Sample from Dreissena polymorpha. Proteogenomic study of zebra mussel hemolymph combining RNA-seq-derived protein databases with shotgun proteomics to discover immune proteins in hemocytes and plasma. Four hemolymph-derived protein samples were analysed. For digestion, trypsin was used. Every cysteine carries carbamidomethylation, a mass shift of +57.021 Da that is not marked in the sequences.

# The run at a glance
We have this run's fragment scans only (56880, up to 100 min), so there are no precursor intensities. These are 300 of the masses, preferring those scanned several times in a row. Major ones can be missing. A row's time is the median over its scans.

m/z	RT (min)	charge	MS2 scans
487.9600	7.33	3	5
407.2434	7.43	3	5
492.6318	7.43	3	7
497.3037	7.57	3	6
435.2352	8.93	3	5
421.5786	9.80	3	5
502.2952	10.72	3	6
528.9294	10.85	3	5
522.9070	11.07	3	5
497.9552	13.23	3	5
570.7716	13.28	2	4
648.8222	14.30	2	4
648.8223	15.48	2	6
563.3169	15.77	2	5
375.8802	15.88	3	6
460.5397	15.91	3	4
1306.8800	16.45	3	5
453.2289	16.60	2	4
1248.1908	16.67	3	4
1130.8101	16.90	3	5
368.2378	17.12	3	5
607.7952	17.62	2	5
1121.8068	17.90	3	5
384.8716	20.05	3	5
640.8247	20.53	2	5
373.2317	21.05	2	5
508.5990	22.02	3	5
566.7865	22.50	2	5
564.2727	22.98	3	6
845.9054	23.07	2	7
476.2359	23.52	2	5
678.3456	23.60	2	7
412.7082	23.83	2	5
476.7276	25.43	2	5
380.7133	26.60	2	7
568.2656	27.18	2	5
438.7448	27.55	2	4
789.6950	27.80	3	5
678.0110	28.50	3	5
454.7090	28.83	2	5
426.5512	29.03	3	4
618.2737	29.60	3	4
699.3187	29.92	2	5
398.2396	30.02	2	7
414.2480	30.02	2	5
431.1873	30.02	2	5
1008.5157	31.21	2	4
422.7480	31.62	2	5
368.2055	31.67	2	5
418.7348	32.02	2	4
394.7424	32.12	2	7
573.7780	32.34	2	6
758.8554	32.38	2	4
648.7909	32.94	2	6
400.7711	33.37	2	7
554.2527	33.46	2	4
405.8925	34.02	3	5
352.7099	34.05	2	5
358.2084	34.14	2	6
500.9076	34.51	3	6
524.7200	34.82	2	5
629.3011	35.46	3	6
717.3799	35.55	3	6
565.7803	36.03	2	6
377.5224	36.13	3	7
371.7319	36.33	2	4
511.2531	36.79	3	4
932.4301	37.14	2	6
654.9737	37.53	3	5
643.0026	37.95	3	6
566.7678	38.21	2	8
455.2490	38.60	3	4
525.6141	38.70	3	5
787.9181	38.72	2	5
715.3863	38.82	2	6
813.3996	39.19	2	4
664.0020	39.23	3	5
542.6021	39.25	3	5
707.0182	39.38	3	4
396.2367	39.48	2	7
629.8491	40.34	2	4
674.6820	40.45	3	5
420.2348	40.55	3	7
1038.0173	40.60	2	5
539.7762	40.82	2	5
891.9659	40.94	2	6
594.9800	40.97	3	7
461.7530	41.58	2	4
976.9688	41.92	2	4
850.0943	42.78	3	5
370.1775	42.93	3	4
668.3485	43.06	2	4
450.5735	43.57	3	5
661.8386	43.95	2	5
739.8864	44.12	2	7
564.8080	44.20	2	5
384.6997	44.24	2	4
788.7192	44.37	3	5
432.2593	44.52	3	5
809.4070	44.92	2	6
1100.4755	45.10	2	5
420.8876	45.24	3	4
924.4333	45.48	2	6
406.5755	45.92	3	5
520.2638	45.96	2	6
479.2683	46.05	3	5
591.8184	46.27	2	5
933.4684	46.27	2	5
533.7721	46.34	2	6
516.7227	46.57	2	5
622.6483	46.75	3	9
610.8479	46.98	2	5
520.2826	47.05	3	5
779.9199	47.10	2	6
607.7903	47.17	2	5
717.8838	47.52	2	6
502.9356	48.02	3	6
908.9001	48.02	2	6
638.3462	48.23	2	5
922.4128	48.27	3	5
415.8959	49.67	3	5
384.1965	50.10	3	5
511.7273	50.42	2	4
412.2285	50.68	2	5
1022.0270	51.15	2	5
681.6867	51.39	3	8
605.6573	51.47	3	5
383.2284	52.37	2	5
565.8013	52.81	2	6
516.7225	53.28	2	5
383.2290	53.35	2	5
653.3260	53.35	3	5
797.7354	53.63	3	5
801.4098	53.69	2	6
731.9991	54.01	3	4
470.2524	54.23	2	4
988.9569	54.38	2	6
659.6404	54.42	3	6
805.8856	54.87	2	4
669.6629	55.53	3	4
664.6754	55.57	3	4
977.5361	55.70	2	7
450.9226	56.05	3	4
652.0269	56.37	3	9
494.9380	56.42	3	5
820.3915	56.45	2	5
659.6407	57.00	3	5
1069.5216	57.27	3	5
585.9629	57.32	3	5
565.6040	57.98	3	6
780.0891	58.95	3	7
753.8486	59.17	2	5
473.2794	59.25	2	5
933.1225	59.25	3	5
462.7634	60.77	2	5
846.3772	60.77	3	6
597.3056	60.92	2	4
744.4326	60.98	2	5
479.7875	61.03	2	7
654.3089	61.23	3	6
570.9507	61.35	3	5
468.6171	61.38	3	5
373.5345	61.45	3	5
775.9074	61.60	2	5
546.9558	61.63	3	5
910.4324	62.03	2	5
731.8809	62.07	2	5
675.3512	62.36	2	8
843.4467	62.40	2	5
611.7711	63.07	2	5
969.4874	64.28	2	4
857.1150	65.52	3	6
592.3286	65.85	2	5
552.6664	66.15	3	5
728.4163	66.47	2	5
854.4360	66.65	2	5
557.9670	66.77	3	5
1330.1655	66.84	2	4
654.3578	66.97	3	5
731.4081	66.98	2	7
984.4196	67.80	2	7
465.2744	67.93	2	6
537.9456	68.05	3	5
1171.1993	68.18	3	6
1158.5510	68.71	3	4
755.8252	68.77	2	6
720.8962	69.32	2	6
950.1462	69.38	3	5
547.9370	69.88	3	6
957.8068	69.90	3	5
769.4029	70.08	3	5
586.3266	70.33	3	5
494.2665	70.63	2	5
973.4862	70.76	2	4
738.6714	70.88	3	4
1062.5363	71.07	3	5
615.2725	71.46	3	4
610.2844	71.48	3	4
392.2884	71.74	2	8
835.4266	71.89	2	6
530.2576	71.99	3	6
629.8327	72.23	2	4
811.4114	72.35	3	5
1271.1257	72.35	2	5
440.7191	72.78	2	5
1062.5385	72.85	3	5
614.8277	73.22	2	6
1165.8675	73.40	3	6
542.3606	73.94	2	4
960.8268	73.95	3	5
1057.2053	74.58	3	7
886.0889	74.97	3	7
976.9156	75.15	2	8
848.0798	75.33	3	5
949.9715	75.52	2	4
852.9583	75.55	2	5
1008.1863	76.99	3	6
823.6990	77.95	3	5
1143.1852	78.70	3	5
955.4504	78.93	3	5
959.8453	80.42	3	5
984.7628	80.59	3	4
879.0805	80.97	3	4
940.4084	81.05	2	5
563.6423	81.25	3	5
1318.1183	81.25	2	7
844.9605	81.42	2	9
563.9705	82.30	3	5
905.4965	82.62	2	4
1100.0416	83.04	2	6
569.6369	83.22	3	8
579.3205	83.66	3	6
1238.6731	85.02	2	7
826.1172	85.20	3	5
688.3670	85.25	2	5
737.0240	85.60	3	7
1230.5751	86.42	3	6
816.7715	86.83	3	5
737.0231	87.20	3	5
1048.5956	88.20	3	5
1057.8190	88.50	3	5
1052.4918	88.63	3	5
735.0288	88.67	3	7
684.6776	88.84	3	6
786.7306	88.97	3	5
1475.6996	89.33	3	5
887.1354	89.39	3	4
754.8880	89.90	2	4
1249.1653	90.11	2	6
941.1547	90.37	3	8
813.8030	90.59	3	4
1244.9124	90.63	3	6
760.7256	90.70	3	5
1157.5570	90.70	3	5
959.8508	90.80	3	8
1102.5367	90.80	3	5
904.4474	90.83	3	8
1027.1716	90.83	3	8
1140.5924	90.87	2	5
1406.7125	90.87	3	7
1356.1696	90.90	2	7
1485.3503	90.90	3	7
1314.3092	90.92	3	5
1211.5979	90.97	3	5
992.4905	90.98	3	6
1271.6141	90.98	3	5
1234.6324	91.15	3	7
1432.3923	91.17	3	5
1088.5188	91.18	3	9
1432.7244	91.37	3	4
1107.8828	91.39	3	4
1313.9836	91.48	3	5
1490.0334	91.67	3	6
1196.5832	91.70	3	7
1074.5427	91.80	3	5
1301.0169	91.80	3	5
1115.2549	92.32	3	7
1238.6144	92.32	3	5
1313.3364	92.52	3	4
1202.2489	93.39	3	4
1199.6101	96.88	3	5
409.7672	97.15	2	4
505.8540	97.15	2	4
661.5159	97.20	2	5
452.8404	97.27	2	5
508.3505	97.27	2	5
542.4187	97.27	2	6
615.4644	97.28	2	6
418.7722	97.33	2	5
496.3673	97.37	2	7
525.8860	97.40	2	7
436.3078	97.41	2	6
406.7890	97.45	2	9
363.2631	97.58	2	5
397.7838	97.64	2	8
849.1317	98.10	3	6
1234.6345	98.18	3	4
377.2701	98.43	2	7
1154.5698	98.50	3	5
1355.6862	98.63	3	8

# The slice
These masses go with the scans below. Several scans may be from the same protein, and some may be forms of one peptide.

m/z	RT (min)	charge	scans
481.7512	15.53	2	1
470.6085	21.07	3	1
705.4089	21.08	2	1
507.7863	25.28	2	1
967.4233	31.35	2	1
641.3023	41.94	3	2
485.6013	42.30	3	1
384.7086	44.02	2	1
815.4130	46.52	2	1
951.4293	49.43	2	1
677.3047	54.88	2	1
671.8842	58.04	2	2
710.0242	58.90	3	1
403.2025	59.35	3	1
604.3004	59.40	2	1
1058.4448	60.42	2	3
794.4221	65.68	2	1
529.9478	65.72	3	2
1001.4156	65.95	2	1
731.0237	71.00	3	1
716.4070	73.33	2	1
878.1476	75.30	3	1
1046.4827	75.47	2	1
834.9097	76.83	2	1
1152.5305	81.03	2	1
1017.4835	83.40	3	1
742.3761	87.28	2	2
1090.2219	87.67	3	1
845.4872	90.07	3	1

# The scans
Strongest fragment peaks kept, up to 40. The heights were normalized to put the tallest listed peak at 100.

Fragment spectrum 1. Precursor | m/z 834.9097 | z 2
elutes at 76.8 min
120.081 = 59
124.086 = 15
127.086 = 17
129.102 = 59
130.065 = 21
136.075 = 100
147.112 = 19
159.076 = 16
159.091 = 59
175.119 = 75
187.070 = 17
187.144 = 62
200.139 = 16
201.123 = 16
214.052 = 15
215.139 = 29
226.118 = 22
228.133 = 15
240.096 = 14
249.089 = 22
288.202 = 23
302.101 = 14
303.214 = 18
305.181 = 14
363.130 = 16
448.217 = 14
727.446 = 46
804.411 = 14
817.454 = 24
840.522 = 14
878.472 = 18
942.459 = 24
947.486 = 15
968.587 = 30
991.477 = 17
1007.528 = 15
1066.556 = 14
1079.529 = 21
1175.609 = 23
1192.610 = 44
Rank 1: TM[Oxidation]NIGQEGMFALIAR isolated at M+1 (possible, 40%); else TM[Oxidation]N[Deamidated]IGQEGMFALIAR (unlikely, 15%)
From: Uncharacterized protein (DPMN_159604, A0A9D4IQV8), if the peptide is right
Fragment annotation for the leading candidate:
175.119: y1
120.081: imm F
1192.610: y11
249.089: b2
363.130: b3
1007.528: y9

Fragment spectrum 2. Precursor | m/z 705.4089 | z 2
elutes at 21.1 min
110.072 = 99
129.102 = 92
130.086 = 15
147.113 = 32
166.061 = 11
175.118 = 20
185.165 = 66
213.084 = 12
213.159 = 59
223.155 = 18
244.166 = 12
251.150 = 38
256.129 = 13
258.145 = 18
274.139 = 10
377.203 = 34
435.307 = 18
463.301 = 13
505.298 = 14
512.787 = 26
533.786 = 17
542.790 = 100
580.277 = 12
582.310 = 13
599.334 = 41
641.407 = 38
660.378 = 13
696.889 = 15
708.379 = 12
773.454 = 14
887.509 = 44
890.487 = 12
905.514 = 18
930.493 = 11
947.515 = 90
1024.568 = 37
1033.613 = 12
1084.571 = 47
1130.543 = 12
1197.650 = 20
Rank 1: VILHGNTGLKTEK (confident, 99%)
From: Uncharacterized protein (DPMN_159604, A0A9D4IQV8)
Fragment annotation:
542.790: y10^2+
110.072: imm H
129.102: y1-H2O
947.515: y9
185.165: a2
213.159: b2
1084.571: y10
887.509: b9-H2O
599.334: y11^2+
251.150: int(LH)
377.203: y3
147.113: y1
1197.650: y11
258.145: y2-H2O
905.514: b9
223.155: int(LH-CO)
435.307: a4
533.786: y10-H2O^2+
130.086: y1-NH3
696.889: precursor-NH3^2+
505.298: y4
463.301: b4
890.487: y8
1033.613: b10
930.493: y9-NH3

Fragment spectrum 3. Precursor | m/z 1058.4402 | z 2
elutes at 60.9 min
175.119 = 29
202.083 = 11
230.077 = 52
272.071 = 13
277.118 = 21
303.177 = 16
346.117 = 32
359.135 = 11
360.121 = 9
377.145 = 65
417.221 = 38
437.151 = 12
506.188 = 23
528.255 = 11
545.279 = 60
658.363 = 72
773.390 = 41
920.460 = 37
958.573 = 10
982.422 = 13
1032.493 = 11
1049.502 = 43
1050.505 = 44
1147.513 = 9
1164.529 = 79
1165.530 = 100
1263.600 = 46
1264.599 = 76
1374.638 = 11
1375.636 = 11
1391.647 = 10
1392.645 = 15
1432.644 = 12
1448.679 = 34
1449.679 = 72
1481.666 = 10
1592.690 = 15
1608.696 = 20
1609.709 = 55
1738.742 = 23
Rank 1: NDFECGQVDEFEIDNQR isolated at M+1 (confident, 99%)
From: Uncharacterized protein (DPMN_159604, A0A9D4IQV8)
Fragment annotation:
1165.530: y9
1264.599: y10
1449.679: y12
377.145: b3
1609.709: y13
230.077: b2
1050.505: y8
417.221: y3
346.117: int(CGQ)
175.119: y1
506.188: b4
1738.742: y14
277.118: int(FE)
303.177: y2
1592.690: y13-NH3
1392.645: y11
437.151: int(FEC)
1432.644: y12-NH3
1374.638: y11-H2O
1375.636: y11-NH3
202.083: a2
1032.493: y8-H2O
359.135: b3-H2O
360.121: b3-NH3
1147.513: y9-H2O

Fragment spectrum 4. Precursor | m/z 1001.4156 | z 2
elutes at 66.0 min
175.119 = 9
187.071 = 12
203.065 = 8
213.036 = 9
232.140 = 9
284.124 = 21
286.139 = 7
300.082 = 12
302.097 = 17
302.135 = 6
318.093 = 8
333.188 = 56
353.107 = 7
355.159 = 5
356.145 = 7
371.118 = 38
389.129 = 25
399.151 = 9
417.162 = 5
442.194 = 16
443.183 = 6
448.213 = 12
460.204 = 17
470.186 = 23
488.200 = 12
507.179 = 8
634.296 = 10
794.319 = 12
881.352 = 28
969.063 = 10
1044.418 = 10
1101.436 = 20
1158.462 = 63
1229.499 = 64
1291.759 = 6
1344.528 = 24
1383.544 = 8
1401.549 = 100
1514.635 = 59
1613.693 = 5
Rank 1: ADDSVLGDAGGYSCWDTGR (confident, 99%)
From: Arginine kinase (DPMN_045310, A0A9D4I1A3)
Fragment annotation:
1401.549: y13
1229.499: y11
1158.462: y10
1514.635: y14
333.188: y3
371.118: b4-H2O
881.352: y7
389.129: b4
1344.528: y12
470.186: b5-H2O
284.124: int(DSV-H2O)
1101.436: y9
460.204: a5
302.097: b3
794.319: y6
187.071: b2
300.082: int(DDS-H2O)
488.200: b5
448.213: y4
1044.418: y8
634.296: y5
232.140: y2
175.119: y1
1383.544: y13-H2O
318.093: int(DDS)
203.065: int(DS)
286.139: int(LGD)
302.135: int(DSV)
417.162: int(DDSV)
1613.693: y15

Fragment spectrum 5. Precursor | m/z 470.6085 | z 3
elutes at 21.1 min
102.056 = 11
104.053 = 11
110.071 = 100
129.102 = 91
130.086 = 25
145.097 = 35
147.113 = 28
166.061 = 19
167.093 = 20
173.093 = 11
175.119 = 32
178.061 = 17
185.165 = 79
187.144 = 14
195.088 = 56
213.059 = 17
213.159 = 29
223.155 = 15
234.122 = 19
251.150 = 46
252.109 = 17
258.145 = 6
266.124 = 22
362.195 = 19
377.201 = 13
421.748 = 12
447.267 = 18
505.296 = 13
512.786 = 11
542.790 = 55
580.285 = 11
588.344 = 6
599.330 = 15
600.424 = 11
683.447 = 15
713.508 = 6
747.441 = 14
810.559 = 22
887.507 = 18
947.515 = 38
Same neutral mass as scan 2, in a different charge state and at about the same time. The peaks in common include that scan's b2, y1, y3, y4, y9, y10^2+ and y11^2+.
Rank 1: VILHGNTGLKTEK (confident, 99%)
From: Uncharacterized protein (DPMN_159604, A0A9D4IQV8)
Fragment annotation:
110.071: imm H
129.102: y1-H2O
185.165: a2
195.088: int(HG)
542.790: y10^2+
251.150: int(LH)
947.515: y9
213.159: b2
147.113: y1
130.086: y1-NH3
167.093: int(HG-CO)
362.195: y10^3+
887.507: b9-H2O
599.330: y11^2+
223.155: int(LH-CO)
377.201: y3
505.296: y4
102.056: imm E
258.145: y2-H2O

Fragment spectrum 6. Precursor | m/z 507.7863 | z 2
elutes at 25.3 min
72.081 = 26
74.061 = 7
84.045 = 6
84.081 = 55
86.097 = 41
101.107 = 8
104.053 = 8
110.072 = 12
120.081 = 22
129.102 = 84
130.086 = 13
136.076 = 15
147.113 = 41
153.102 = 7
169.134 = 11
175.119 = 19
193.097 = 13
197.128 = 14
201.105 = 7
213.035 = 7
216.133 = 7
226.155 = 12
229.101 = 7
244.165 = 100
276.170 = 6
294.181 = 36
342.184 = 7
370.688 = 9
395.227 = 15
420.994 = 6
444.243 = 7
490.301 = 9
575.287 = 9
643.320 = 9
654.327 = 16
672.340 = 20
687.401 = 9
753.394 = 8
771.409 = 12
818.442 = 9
Rank 1: VPMLSKDPK (confident, 99%)
From: Arginine kinase (DPMN_045310, A0A9D4I1A3)
Fragment annotation:
244.165: y2
129.102: y1-H2O
84.081: imm K-NH3
86.097: imm L/I
147.113: y1
72.081: imm V
672.340: int(PMLSKD)
197.128: b2
130.086: y1-NH3
771.409: b7
226.155: y2-H2O
169.134: a2
687.401: y6
818.442: y7
104.053: imm M
753.394: b7-H2O
101.107: imm K
444.243: int(LSKD)
342.184: int(PML)
201.105: int(PM-CO)
229.101: int(PM)
216.133: int(SK)

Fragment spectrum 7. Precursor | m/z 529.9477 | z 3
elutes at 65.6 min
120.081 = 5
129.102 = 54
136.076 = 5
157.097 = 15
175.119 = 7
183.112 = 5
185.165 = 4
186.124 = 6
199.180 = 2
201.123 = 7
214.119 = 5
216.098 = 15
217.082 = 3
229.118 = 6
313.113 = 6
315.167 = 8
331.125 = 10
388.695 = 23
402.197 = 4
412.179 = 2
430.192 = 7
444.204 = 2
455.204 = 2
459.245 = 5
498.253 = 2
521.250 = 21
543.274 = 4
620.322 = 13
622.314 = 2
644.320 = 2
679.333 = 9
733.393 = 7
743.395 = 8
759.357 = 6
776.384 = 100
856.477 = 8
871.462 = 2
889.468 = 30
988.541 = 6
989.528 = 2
Rank 1: GVLDTNVLPGYHFR (confident, 99%)
From: Uncharacterized protein (DPMN_159604, A0A9D4IQV8)
Fragment annotation:
776.384: y6
129.102: a2
889.468: y7
388.695: y6^2+
216.098: int(TN)
157.097: b2
331.125: int(DTN)
679.333: y5
315.167: int(TNV)
175.119: y1
201.123: int(LD-CO)
430.192: int(DTNV)
229.118: int(LD)
313.113: int(DTN-H2O)
759.357: y6-NH3
988.541: y8
186.124: int(NV-CO)
214.119: int(NV)
459.245: y3
136.076: imm Y
120.081: imm F
217.082: int(DT)
455.204: int(PGYH)
622.314: y4
Likely co-fragmented peptide: KTDIGEVLLVGGMTR, 3+, precursor 530.30. Ions: y5 521.250, y6 620.322, b6 644.320, b7 743.395, b8 856.477

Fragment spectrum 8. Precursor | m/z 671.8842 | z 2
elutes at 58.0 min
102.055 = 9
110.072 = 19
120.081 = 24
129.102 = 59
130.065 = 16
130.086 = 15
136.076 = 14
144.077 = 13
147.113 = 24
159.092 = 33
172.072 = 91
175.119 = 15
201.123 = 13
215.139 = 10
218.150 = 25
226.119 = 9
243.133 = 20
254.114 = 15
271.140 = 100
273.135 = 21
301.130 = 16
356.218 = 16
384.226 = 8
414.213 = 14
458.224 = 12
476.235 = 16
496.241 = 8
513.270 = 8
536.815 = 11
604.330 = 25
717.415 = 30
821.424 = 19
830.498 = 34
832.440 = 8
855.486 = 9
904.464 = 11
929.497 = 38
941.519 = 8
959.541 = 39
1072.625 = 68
Rank 1: NGVLEIIKEEAK (confident, 99%)
From: Arginine kinase (DPMN_045310, A0A9D4I1A3)
Fragment annotation:
271.140: b3
172.072: b2
1072.625: y9
129.102: y1-H2O
959.541: y8
830.498: y7
717.415: y6
604.330: y5
218.150: y2
147.113: y1
243.133: int(LE)
356.218: int(LEI)
476.235: y4
130.086: y1-NH3
254.114: b3-NH3
201.123: y2-NH3
144.077: a2
458.224: y4-H2O
536.815: y9^2+
215.139: int(LE-CO)
102.055: imm E
513.270: b5
384.226: b4
496.241: b5-NH3

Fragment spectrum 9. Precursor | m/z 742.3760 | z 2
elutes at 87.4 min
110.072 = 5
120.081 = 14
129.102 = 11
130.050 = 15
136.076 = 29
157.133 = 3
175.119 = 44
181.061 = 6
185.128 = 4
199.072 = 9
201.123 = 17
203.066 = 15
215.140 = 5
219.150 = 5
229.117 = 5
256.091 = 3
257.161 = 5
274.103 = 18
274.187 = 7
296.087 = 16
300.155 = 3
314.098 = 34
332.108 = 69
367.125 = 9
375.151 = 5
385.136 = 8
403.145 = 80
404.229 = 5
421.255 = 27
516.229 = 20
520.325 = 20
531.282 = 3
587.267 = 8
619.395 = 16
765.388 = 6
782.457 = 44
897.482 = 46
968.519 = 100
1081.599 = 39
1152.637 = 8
Rank 1: [Acetyl]-SSDALADYVVFVR (confident, 99%)
From: Uncharacterized protein (DPMN_159604, A0A9D4IQV8)
Fragment annotation:
968.519: y8
403.145: b4
332.108: b3
897.482: y7
782.457: y6
175.119: y1
1081.599: y9
314.098: b3-H2O
136.076: imm Y
421.255: y3
520.325: y4
516.229: b5
274.103: int(SDA)
619.395: y5
130.050: b1
203.066: int(SD)
120.081: imm F
199.072: b2-H2O
1152.637: y10
587.267: b6
385.136: b4-H2O
274.187: y2
257.161: y2-NH3
375.151: a4
404.229: y3-NH3
185.128: int(AL)
157.133: int(AL-CO)
256.091: int(SDA-H2O)
300.155: int(DAL)

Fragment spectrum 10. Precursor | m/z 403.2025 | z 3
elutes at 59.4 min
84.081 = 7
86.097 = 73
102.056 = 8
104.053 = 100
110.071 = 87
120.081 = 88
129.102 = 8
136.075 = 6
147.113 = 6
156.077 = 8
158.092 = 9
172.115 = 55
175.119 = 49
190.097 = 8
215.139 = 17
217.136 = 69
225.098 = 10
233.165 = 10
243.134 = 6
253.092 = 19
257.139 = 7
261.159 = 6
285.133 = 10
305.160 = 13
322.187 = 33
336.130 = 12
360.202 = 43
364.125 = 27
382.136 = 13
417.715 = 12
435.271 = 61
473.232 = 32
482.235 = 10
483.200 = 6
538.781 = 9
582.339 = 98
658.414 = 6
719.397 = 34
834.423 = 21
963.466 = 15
Rank 1: MIEDHFLFR (confident, 99%)
From: Arginine kinase (DPMN_045310, A0A9D4I1A3)
Fragment annotation:
104.053: imm M
582.339: y4
120.081: imm F
110.071: imm H
86.097: imm L/I
217.136: a2
435.271: y3
175.119: y1
360.202: y5^2+
719.397: y5
322.187: y2
473.232: y7-H2O^2+
364.125: int(EDH-H2O)
834.423: y6
253.092: int(DH)
215.139: int(IE-CO)
963.466: y7
382.136: int(EDH)
305.160: y2-NH3
417.715: y6^2+
233.165: int(FL-CO)
482.235: y7^2+
285.133: int(HF)
225.098: int(DH-CO)
158.092: y1-NH3
538.781: y8^2+
102.056: imm E
257.139: int(HF-CO)
261.159: int(FL)
243.134: int(IE)

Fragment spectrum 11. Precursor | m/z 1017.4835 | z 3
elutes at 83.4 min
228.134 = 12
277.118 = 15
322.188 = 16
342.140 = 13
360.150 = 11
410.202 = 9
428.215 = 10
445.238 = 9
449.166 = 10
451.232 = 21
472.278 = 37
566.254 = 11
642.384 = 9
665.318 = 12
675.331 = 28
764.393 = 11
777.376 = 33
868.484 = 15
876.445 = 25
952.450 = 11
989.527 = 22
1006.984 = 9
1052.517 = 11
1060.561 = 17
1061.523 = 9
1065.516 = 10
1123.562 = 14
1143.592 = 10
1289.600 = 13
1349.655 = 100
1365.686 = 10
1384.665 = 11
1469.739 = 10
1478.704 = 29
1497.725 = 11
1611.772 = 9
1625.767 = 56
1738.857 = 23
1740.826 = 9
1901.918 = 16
Rank 1: GTNSLGDFEVQ[Deamidated]YIFEPEACKVVDEFR (possible, 55%); else GTNSLGDFEVQYIFEPEACKVVDEFR isolated at M+1 (unlikely, 35%)
From: Uncharacterized protein (DPMN_159604, A0A9D4IQV8)
Fragment annotation for the leading candidate:
1349.655: y11
1625.767: y13
1478.704: y12
675.331: y11^2+
1738.857: y14
451.232: y3
322.188: y2
1901.918: y15
277.118: int(FE)
1123.562: y9
1289.600: y21^2+
342.140: b4-H2O
665.318: y5
566.254: y4
360.150: b4
1052.517: y8
764.393: y6
1065.516: y17^2+
449.166: int(GDFE)
1006.984: y16-H2O^2+

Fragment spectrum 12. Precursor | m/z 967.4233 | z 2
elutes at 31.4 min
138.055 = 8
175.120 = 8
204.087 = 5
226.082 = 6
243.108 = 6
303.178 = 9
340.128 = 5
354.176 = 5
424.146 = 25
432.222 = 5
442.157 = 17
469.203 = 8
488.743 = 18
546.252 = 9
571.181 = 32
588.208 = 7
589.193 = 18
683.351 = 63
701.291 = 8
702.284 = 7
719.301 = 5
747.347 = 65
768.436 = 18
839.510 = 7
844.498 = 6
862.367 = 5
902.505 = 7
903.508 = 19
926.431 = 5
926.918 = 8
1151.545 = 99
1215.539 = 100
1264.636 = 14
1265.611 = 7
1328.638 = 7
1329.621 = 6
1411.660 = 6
Rank 1: QNDTM[Oxidation]LPQQDPM[Oxidation]AEQR (confident, 99%)
From: a variant or close relative of Uncharacterized protein (DPMN_159604, A0A9D4IQV8)
Fragment annotation:
1215.539: y10
1151.545: y10-CH4SO
747.347: y6
683.351: y6-CH4SO
589.193: b5-NH3
442.157: b4-NH3
1264.636: y11-CH4SO
303.178: y2
469.203: int(PQQD)
175.120: y1
701.291: b6-H2O
702.284: b6-NH3
588.208: b5-H2O
1328.638: y11
226.082: b2-NH3
243.108: b2
1411.660: y12-CH4SO
862.367: y7
354.176: int(PQQ)
926.431: y8-CH4SO
719.301: b6
340.128: b3-H2O
432.222: y3

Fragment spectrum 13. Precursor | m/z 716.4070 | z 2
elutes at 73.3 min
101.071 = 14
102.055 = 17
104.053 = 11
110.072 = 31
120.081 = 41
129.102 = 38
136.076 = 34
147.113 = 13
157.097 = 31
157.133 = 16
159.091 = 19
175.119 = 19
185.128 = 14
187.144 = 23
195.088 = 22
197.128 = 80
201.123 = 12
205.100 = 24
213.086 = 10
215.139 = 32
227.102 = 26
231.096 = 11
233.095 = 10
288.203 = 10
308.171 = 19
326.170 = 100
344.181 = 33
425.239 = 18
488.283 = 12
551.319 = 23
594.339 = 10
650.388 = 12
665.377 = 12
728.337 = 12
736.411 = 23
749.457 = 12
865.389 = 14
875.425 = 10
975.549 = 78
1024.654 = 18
Rank 1: LTEIPEVVYQLK (confident, 99%)
From: Protein Sur-8 homolog (DPMN_000923, A0A9D4RSK7)
Fragment annotation:
326.170: b3-H2O
197.128: b2-H2O
975.549: y8
129.102: y1-H2O
136.076: imm Y
344.181: b3
215.139: b2
227.102: int(PE)
551.319: y4
187.144: a2
425.239: int(PEVV)
102.055: imm E
101.071: imm Q
147.113: y1
749.457: y6
488.283: y8^2+
650.388: y5
231.096: int(TE)
213.086: int(TE-H2O)

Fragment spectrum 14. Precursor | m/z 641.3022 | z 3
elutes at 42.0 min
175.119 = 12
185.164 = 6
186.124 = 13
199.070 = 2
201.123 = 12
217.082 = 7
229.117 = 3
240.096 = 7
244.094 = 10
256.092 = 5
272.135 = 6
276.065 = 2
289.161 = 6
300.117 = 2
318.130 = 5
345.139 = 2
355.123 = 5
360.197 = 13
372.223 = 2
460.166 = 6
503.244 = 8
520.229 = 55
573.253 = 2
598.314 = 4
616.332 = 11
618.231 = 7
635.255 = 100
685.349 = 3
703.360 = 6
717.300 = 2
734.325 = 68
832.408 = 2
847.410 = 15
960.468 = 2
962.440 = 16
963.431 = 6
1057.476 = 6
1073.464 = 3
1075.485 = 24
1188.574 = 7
Rank 1: unidentified

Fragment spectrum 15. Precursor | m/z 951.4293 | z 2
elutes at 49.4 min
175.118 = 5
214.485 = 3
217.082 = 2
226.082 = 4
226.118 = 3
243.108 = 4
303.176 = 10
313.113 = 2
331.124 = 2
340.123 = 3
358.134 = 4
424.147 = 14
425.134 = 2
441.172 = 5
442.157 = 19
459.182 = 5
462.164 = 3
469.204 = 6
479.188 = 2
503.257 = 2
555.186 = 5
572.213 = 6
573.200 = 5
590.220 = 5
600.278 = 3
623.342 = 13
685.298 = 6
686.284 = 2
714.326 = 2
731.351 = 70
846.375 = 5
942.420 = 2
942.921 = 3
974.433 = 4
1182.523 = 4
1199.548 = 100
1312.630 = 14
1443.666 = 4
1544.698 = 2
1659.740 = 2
Against scan 12, the neutral mass is about 31.99 Da lighter. The peaks in common include scan 12's b2, y1 and y2.
Rank 1: QNDTMLPQQDPMAEQR (confident, 99%)
From: a variant or close relative of Uncharacterized protein (DPMN_159604, A0A9D4IQV8)
Fragment annotation:
1199.548: y10
731.351: y6
442.157: b4-NH3
1312.630: y11
303.176: y2
469.204: int(PQQD)
685.298: b6-H2O
572.213: b5-H2O
175.118: y1
459.182: b4
846.375: y7
441.172: b4-H2O
590.220: b5
573.200: b5-NH3
1182.523: y10-NH3
243.108: b2
1443.666: y12
358.134: b3
974.433: y8
226.082: b2-NH3
340.123: b3-H2O
226.118: int(PQ)
462.164: int(NDTM)
942.921: precursor-H2O^2+ iso1
600.278: y10^2+
331.124: int(NDT)
942.420: precursor-H2O^2+
503.257: y4
714.326: y6-NH3
313.113: int(NDT-H2O)
1659.740: y14
686.284: b6-NH3
217.082: int(DT)

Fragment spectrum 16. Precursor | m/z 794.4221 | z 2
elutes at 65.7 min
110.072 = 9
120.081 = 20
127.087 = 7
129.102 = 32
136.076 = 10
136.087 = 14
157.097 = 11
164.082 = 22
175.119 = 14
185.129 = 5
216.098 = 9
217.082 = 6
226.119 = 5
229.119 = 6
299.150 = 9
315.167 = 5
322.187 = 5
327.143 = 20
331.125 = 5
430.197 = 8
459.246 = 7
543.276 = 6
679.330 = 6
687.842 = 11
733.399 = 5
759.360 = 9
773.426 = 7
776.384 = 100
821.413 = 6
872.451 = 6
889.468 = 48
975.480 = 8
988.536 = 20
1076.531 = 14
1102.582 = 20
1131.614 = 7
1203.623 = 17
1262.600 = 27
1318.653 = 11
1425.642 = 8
The same neutral mass as scan 7, at another charge and at about the same time. Shared peaks include that scan's b2, y1, y3, y5, y6, y7 and y8.
Rank 1: GVLDTNVLPGYHFR (probable, 90%)
From: Uncharacterized protein (DPMN_159604, A0A9D4IQV8)
Fragment annotation:
776.384: y6
889.468: y7
129.102: a2
120.081: imm F
1102.582: y9
988.536: y8
1203.623: y10
175.119: y1
1318.653: y11
157.097: b2
136.076: imm Y
110.072: imm H
216.098: int(TN)
759.360: y6-NH3
430.197: int(DTNV)
459.246: y3
229.119: int(LD)
679.330: y5
217.082: int(DT)
543.276: y9-NH3^2+
322.187: y2
331.125: int(DTN)
315.167: int(TNV)

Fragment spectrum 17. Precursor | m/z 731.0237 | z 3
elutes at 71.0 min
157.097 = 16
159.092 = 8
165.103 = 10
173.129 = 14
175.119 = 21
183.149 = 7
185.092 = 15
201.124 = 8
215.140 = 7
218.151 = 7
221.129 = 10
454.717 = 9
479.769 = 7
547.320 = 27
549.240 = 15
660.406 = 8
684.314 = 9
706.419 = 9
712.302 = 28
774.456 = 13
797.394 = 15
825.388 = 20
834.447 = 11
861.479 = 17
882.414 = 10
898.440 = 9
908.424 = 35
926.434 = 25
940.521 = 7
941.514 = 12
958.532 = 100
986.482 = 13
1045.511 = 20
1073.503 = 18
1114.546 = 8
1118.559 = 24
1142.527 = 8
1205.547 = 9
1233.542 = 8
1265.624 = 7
Rank 1: RDGYGYLTFCPSNLGTTLR (confident, 99%)
From: Arginine kinase (DPMN_045310, A0A9D4I1A3)
Fragment annotation:
958.532: y9
908.424: b8-H2O
712.302: b6
547.320: y5
926.434: b8
1118.559: y10
175.119: y1
1045.511: a9
825.388: b7
1073.503: b9
861.479: y8
157.097: int(PS-CO)
797.394: a7
549.240: b5
185.092: int(PS)
774.456: y7
941.514: y9-NH3
684.314: a6
1205.547: a10
898.440: a8
454.717: b8-H2O^2+
1233.542: b10
660.406: y6
215.140: int(LT)
1265.624: y11
479.769: y9^2+
940.521: y9-H2O

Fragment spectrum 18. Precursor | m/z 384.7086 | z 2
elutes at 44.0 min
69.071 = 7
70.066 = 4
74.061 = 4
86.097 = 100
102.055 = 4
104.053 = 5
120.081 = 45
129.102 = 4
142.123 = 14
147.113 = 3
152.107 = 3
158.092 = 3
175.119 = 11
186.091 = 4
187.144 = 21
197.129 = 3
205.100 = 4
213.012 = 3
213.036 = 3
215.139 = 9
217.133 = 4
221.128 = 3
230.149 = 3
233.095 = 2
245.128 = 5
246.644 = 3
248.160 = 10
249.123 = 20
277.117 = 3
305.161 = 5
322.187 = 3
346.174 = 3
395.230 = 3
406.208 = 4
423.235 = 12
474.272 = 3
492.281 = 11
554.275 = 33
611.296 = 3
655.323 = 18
Rank 1: LTAHNGR (possible, 60%)
From: Uncharacterized protein (DPMN_126424, A0A9D4JXY3), if the peptide is right
Fragment annotation:
86.097: imm L/I
554.275: y5
187.144: a2
655.323: y6
423.235: b4
175.119: y1
215.139: b2
74.061: imm T
158.092: y1-NH3
197.129: b2-H2O

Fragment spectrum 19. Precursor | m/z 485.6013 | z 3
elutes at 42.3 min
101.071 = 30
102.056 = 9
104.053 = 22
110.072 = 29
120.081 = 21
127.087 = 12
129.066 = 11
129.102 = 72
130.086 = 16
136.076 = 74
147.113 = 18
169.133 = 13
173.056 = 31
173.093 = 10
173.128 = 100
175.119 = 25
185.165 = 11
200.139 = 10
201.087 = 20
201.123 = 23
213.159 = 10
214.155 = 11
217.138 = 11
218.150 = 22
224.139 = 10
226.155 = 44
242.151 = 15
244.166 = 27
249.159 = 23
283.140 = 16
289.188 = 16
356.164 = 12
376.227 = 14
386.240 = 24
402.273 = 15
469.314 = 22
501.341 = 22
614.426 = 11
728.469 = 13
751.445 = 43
Rank 1: TVQLMMPGQPKPK (probable, 90%)
From: Protein Sur-8 homolog (DPMN_000923, A0A9D4RSK7)
Fragment annotation:
173.128: a2
129.102: y1-H2O
226.155: y2-H2O
751.445: y7
101.071: imm Q
244.166: y2
201.123: b2
469.314: y4
104.053: imm M
147.113: y1
283.140: int(PGQ)
130.086: y1-NH3
376.227: y7^2+

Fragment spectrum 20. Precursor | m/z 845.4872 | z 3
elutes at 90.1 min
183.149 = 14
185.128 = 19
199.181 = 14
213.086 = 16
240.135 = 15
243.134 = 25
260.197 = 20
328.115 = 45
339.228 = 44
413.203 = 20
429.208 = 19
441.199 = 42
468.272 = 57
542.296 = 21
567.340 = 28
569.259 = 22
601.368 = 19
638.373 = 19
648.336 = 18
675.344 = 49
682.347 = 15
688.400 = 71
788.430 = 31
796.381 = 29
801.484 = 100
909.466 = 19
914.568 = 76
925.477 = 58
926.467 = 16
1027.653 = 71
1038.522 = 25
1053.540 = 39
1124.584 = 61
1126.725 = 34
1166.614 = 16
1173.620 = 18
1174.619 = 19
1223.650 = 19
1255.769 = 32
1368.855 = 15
Rank 1: IPDDIQNLEKLEVLILSNNLLK (confident, 99%)
From: Protein Sur-8 homolog (DPMN_000923, A0A9D4RSK7)
Fragment annotation:
801.484: y7
914.568: y8
688.400: y6
1027.653: y9
328.115: int(PDD)
441.199: b4
1126.725: y10
1255.769: y11
796.381: b7
1038.522: b9
243.134: int(LE)
569.259: int(PDDIQ)
260.197: y2
413.203: a4
601.368: y5
429.208: int(LSNN)
909.466: b8
1166.614: b10
213.086: int(PD)
682.347: b6
1368.855: y12
183.149: a2

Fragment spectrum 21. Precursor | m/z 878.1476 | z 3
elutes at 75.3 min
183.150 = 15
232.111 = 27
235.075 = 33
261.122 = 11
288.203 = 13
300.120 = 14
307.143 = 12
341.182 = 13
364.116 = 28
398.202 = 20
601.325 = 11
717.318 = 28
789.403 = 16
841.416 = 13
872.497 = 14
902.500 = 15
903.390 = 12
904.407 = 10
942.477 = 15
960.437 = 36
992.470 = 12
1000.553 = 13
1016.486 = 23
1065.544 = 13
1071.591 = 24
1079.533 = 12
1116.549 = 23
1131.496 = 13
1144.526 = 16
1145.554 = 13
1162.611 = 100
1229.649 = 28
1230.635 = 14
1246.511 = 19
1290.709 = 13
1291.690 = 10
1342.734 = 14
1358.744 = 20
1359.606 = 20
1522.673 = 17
Rank 1: IPDKFGVTEELLKPYLEGQSLQK (probable, 90%)
From: Uncharacterized protein (DPMN_159604, A0A9D4IQV8)
Fragment annotation:
1162.611: y10
1229.649: b11
1116.549: b10
789.403: y7
902.500: y8
183.150: a2
1342.734: b12
1290.709: y11
1065.544: y9
341.182: int(PDK)
601.325: b5

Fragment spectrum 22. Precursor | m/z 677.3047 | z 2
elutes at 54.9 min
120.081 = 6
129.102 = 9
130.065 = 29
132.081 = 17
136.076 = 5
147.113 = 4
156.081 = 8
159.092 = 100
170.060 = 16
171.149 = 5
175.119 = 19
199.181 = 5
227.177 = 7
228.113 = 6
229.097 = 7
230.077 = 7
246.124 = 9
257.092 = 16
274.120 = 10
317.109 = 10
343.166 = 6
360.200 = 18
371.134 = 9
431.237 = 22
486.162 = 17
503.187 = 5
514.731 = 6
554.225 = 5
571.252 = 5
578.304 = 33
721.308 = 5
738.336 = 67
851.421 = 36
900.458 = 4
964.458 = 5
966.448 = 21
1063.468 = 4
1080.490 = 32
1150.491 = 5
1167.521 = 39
Rank 1: WSNDLCFAGQR (confident, 99%)
From: Uncharacterized protein (DPMN_159604, A0A9D4IQV8)
Fragment annotation:
159.092: imm W
738.336: y6
1167.521: y10
851.421: y7
578.304: y5
1080.490: y9
431.237: y4
966.448: y8
175.119: y1
360.200: y3
486.162: b4-NH3
317.109: int(SND)
274.120: b2
371.134: b3-NH3
246.124: a2
230.077: int(ND)
120.081: imm F
721.308: y6-NH3
503.187: b4
1150.491: y10-NH3
1063.468: y9-NH3

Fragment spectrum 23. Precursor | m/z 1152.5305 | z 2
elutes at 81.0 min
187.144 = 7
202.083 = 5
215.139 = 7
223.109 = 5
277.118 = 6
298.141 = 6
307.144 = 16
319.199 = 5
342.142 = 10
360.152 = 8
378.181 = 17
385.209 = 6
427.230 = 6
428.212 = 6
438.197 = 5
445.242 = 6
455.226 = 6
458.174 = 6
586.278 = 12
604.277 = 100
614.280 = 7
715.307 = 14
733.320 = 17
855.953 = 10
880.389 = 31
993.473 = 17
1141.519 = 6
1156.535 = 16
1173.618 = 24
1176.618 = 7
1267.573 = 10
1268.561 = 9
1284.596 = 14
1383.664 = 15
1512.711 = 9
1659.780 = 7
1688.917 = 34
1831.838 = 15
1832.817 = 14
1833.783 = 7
Rank 1: GTNSLGDFEVQYIFEPEACK (confident, 99%)
From: Uncharacterized protein (DPMN_159604, A0A9D4IQV8)
Fragment annotation:
604.277: y5
880.389: y7
993.473: y8
733.320: y6
378.181: y3
1156.535: y9
307.144: y2
1383.664: y11
1831.838: y15
1284.596: y10
715.307: y6-H2O
1267.573: y10-NH3
342.142: b4-H2O
1512.711: y12
360.152: b4
1659.780: y13
455.226: b5-H2O
298.141: int(PEA)
277.118: int(FE)
458.174: int(PEAC)
202.083: int(NS)

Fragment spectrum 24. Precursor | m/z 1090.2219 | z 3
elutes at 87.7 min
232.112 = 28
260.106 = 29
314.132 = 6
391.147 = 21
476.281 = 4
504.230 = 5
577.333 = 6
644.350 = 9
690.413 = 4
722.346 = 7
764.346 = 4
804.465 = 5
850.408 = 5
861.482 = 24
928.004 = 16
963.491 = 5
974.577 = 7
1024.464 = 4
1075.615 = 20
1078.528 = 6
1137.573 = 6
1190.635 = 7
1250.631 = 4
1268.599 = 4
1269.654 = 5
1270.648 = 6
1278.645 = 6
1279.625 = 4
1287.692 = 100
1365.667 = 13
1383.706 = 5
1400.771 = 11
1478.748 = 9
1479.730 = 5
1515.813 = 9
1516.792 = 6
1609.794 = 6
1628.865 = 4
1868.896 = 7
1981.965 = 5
Rank 1: CVMLSSLDLQHNELLDIPDTLGNLTSLTR (confident, 99%)
From: Protein Sur-8 homolog (DPMN_000923, A0A9D4RSK7)
Fragment annotation:
1287.692: y12
260.106: b2
232.112: a2
861.482: y8
391.147: b3
1075.615: y10
1400.771: y13
644.350: y12^2+
1515.813: y14
1868.896: b16
974.577: y9
1190.635: y11
1270.648: y12-NH3
577.333: y5
804.465: y7
1981.965: b17
504.230: b4
690.413: y6
1628.865: y15
764.346: b13^2+
476.281: y4

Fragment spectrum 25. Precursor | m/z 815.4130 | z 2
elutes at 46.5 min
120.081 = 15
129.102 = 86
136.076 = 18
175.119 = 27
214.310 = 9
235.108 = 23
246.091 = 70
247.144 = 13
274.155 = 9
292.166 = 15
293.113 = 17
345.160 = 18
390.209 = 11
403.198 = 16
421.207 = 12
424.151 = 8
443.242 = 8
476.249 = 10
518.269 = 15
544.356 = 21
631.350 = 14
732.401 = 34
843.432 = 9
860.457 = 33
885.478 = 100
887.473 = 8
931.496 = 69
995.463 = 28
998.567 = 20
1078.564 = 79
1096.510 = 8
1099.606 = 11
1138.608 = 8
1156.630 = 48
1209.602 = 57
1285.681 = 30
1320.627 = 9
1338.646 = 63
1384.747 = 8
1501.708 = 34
Rank 1: MNVEGTLPEDLKQR (probable, 90%)
From: Uncharacterized protein (DPMN_159604, A0A9D4IQV8)
Fragment annotation:
885.478: y7
246.091: b2
1156.630: y10
1285.681: y11
175.119: y1
544.356: y4
998.567: y8
345.160: b3
1099.606: y9
443.242: y7^2+
1384.747: y12
1138.608: y10-H2O

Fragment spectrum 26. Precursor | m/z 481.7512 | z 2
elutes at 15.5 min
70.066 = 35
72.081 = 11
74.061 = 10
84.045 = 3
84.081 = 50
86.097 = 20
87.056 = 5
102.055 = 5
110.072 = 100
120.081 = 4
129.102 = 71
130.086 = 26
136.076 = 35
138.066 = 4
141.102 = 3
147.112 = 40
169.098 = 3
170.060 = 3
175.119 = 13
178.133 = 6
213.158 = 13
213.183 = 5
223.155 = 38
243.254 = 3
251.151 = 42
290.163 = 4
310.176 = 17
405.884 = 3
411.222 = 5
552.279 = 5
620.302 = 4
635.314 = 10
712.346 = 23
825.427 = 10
Rank 1: HLTEATYK (confident, 99%)
From: Arginine kinase (DPMN_045310, A0A9D4I1A3)
Fragment annotation:
110.072: imm H
129.102: y1-H2O
84.081: imm K-NH3
251.151: b2
147.112: y1
223.155: a2
136.076: imm Y
130.086: y1-NH3
712.346: y6
86.097: imm L/I
310.176: y2
825.427: y7
635.314: b6-H2O
74.061: imm T
411.222: y3
102.055: imm E
552.279: b5
84.045: imm E-H2O

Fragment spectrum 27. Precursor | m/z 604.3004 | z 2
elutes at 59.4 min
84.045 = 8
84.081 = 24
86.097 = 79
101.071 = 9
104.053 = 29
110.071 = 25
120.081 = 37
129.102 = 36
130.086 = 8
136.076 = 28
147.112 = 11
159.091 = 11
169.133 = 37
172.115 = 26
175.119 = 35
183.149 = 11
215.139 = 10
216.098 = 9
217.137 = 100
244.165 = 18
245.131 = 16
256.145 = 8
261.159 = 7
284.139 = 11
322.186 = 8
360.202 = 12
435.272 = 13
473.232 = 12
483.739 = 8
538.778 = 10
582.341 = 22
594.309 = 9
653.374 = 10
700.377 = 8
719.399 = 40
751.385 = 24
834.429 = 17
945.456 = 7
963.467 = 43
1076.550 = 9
Same neutral mass as scan 10, in a different charge state and at about the same time. The peaks in common include scan 10's y2, y3, y4, y5, y5^2+, y6, y7 and y8^2+.
Rank 1: MIEDHFLFR (confident, 99%)
From: Arginine kinase (DPMN_045310, A0A9D4I1A3)
Fragment annotation:
217.137: a2
86.097: imm L/I
963.467: y7
719.399: y5
120.081: imm F
175.119: y1
104.053: imm M
110.071: imm H
582.341: y4
834.429: y6
245.131: b2
435.272: y3
360.202: y5^2+
473.232: y7-H2O^2+
538.778: y8^2+
1076.550: y8
84.045: imm E-H2O
322.186: y2
261.159: int(FL)
945.456: y7-H2O

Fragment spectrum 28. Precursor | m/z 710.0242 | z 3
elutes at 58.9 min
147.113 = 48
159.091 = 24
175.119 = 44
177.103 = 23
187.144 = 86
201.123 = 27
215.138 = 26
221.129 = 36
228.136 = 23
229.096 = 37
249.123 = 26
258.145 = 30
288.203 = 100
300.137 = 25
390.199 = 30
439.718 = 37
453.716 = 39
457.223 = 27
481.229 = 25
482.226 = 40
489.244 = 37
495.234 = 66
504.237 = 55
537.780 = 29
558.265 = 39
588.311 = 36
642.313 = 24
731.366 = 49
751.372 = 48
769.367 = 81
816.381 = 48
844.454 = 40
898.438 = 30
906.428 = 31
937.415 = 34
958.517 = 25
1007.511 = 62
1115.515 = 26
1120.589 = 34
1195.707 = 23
Rank 1: KGFHSCVPMALFYVNNNK isolated at M+2 (probable, 90%)
From: Uncharacterized protein (DPMN_159604, A0A9D4IQV8)
Fragment annotation:
751.372: y6
816.381: b7
147.113: y1
558.265: b10^2+
489.244: y4
588.311: y5
898.438: y7
457.223: b8^2+
1115.515: b10
300.137: int(PMA)

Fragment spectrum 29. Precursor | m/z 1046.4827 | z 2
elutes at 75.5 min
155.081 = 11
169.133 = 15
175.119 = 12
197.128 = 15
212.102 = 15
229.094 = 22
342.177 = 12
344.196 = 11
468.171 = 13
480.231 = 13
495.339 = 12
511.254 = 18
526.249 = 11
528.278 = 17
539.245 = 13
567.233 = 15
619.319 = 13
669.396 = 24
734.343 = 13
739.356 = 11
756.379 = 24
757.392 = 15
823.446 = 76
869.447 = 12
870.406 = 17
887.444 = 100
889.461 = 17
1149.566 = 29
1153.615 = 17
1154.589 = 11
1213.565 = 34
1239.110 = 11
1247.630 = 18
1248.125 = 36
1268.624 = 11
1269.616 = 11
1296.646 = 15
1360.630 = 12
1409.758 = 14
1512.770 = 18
Rank 1: GTDN[Deamidated]PVFFPNDPPNVWM[Oxidation]K (possible, 40%); else GTDNPVFFPNDPPNVWM[Oxidation]K isolated at M+1 (unlikely, 20%)
From: Uncharacterized protein (DPMN_159604, A0A9D4IQV8), if the peptide is right
Fragment annotation for the leading candidate:
887.444: y7
823.446: y7-CH4SO
1213.565: y10
1149.566: y10-CH4SO
870.406: y7-NH3
567.233: b6-H2O
468.171: b5-H2O
480.231: y3
1360.630: y11
344.196: int(PVF)

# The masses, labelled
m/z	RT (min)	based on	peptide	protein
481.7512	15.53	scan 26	HLTEATYK	Arginine kinase (A0A9D4I1A3)
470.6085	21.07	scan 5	VILHGNTGLKTEK	Uncharacterized protein (A0A9D4IQV8)
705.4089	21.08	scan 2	VILHGNTGLKTEK	Uncharacterized protein (A0A9D4IQV8)
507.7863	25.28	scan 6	VPMLSKDPK	Arginine kinase (A0A9D4I1A3)
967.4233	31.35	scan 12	QNDTM[Oxidation]LPQQDPM[Oxidation]AEQR	a variant or close relative of Uncharacterized protein (A0A9D4IQV8)
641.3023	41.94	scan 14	no label	-
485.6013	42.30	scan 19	TVQLMMPGQPKPK	Protein Sur-8 homolog (A0A9D4RSK7)
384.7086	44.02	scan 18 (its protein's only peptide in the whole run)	LTAHNGR (uncertain)	Uncharacterized protein (A0A9D4JXY3), if the peptide is right (rests on one peptide)
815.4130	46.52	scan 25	MNVEGTLPEDLKQR	Uncharacterized protein (A0A9D4IQV8)
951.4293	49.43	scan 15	QNDTMLPQQDPMAEQR	a variant or close relative of Uncharacterized protein (A0A9D4IQV8)
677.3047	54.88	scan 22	WSNDLCFAGQR	Uncharacterized protein (A0A9D4IQV8)
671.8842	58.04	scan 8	NGVLEIIKEEAK	Arginine kinase (A0A9D4I1A3)
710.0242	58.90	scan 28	KGFHSCVPMALFYVNNNK isolated at M+2	Uncharacterized protein (A0A9D4IQV8)
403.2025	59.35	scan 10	MIEDHFLFR	Arginine kinase (A0A9D4I1A3)
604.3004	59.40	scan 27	MIEDHFLFR	Arginine kinase (A0A9D4I1A3)
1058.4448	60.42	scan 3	NDFECGQVDEFEIDNQR isolated at M+1	Uncharacterized protein (A0A9D4IQV8)
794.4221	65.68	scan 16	GVLDTNVLPGYHFR	Uncharacterized protein (A0A9D4IQV8)
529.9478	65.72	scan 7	GVLDTNVLPGYHFR	Uncharacterized protein (A0A9D4IQV8)
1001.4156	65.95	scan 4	ADDSVLGDAGGYSCWDTGR	Arginine kinase (A0A9D4I1A3)
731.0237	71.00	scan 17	RDGYGYLTFCPSNLGTTLR	Arginine kinase (A0A9D4I1A3)
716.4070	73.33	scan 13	LTEIPEVVYQLK	Protein Sur-8 homolog (A0A9D4RSK7)
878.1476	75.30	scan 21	IPDKFGVTEELLKPYLEGQSLQK	Uncharacterized protein (A0A9D4IQV8)
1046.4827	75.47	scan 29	GTDN[Deamidated]PVFFPNDPPNVWM[Oxidation]K (only a guess)	Uncharacterized protein (A0A9D4IQV8), if the peptide is right
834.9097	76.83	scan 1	TM[Oxidation]NIGQEGMFALIAR isolated at M+1 (only a guess)	Uncharacterized protein (A0A9D4IQV8), if the peptide is right
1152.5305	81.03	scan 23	GTNSLGDFEVQYIFEPEACK	Uncharacterized protein (A0A9D4IQV8)
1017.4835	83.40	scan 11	GTNSLGDFEVQ[Deamidated]YIFEPEACKVVDEFR (uncertain)	Uncharacterized protein (A0A9D4IQV8)
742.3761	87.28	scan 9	[Acetyl]-SSDALADYVVFVR	Uncharacterized protein (A0A9D4IQV8)
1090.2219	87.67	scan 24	CVMLSSLDLQHNELLDIPDTLGNLTSLTR	Protein Sur-8 homolog (A0A9D4RSK7)
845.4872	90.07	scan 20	IPDDIQNLEKLEVLILSNNLLK	Protein Sur-8 homolog (A0A9D4RSK7)

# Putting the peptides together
- Scans 2, 3, 5, 7, 9, 11, 12, 15, 16, 21, 22, 23, 25 and 28: 11 peptides of Uncharacterized protein (DPMN_159604, A0A9D4IQV8) or of its close relatives. Scans 1 and 29 may belong here too.
- Scans 4, 6, 8, 10, 17, 26 and 27: 6 peptides of Arginine kinase (DPMN_045310, A0A9D4I1A3). These scans cover residues 77-84, 234-261, 340-348, 397-408 and 668-686 of its 765 residues.
- Scans 13, 19, 20 and 24: 4 peptides of Protein Sur-8 homolog (DPMN_000923, A0A9D4RSK7). These scans cover residues 98-110, 215-226, 294-322 and 451-472 of its 525 residues.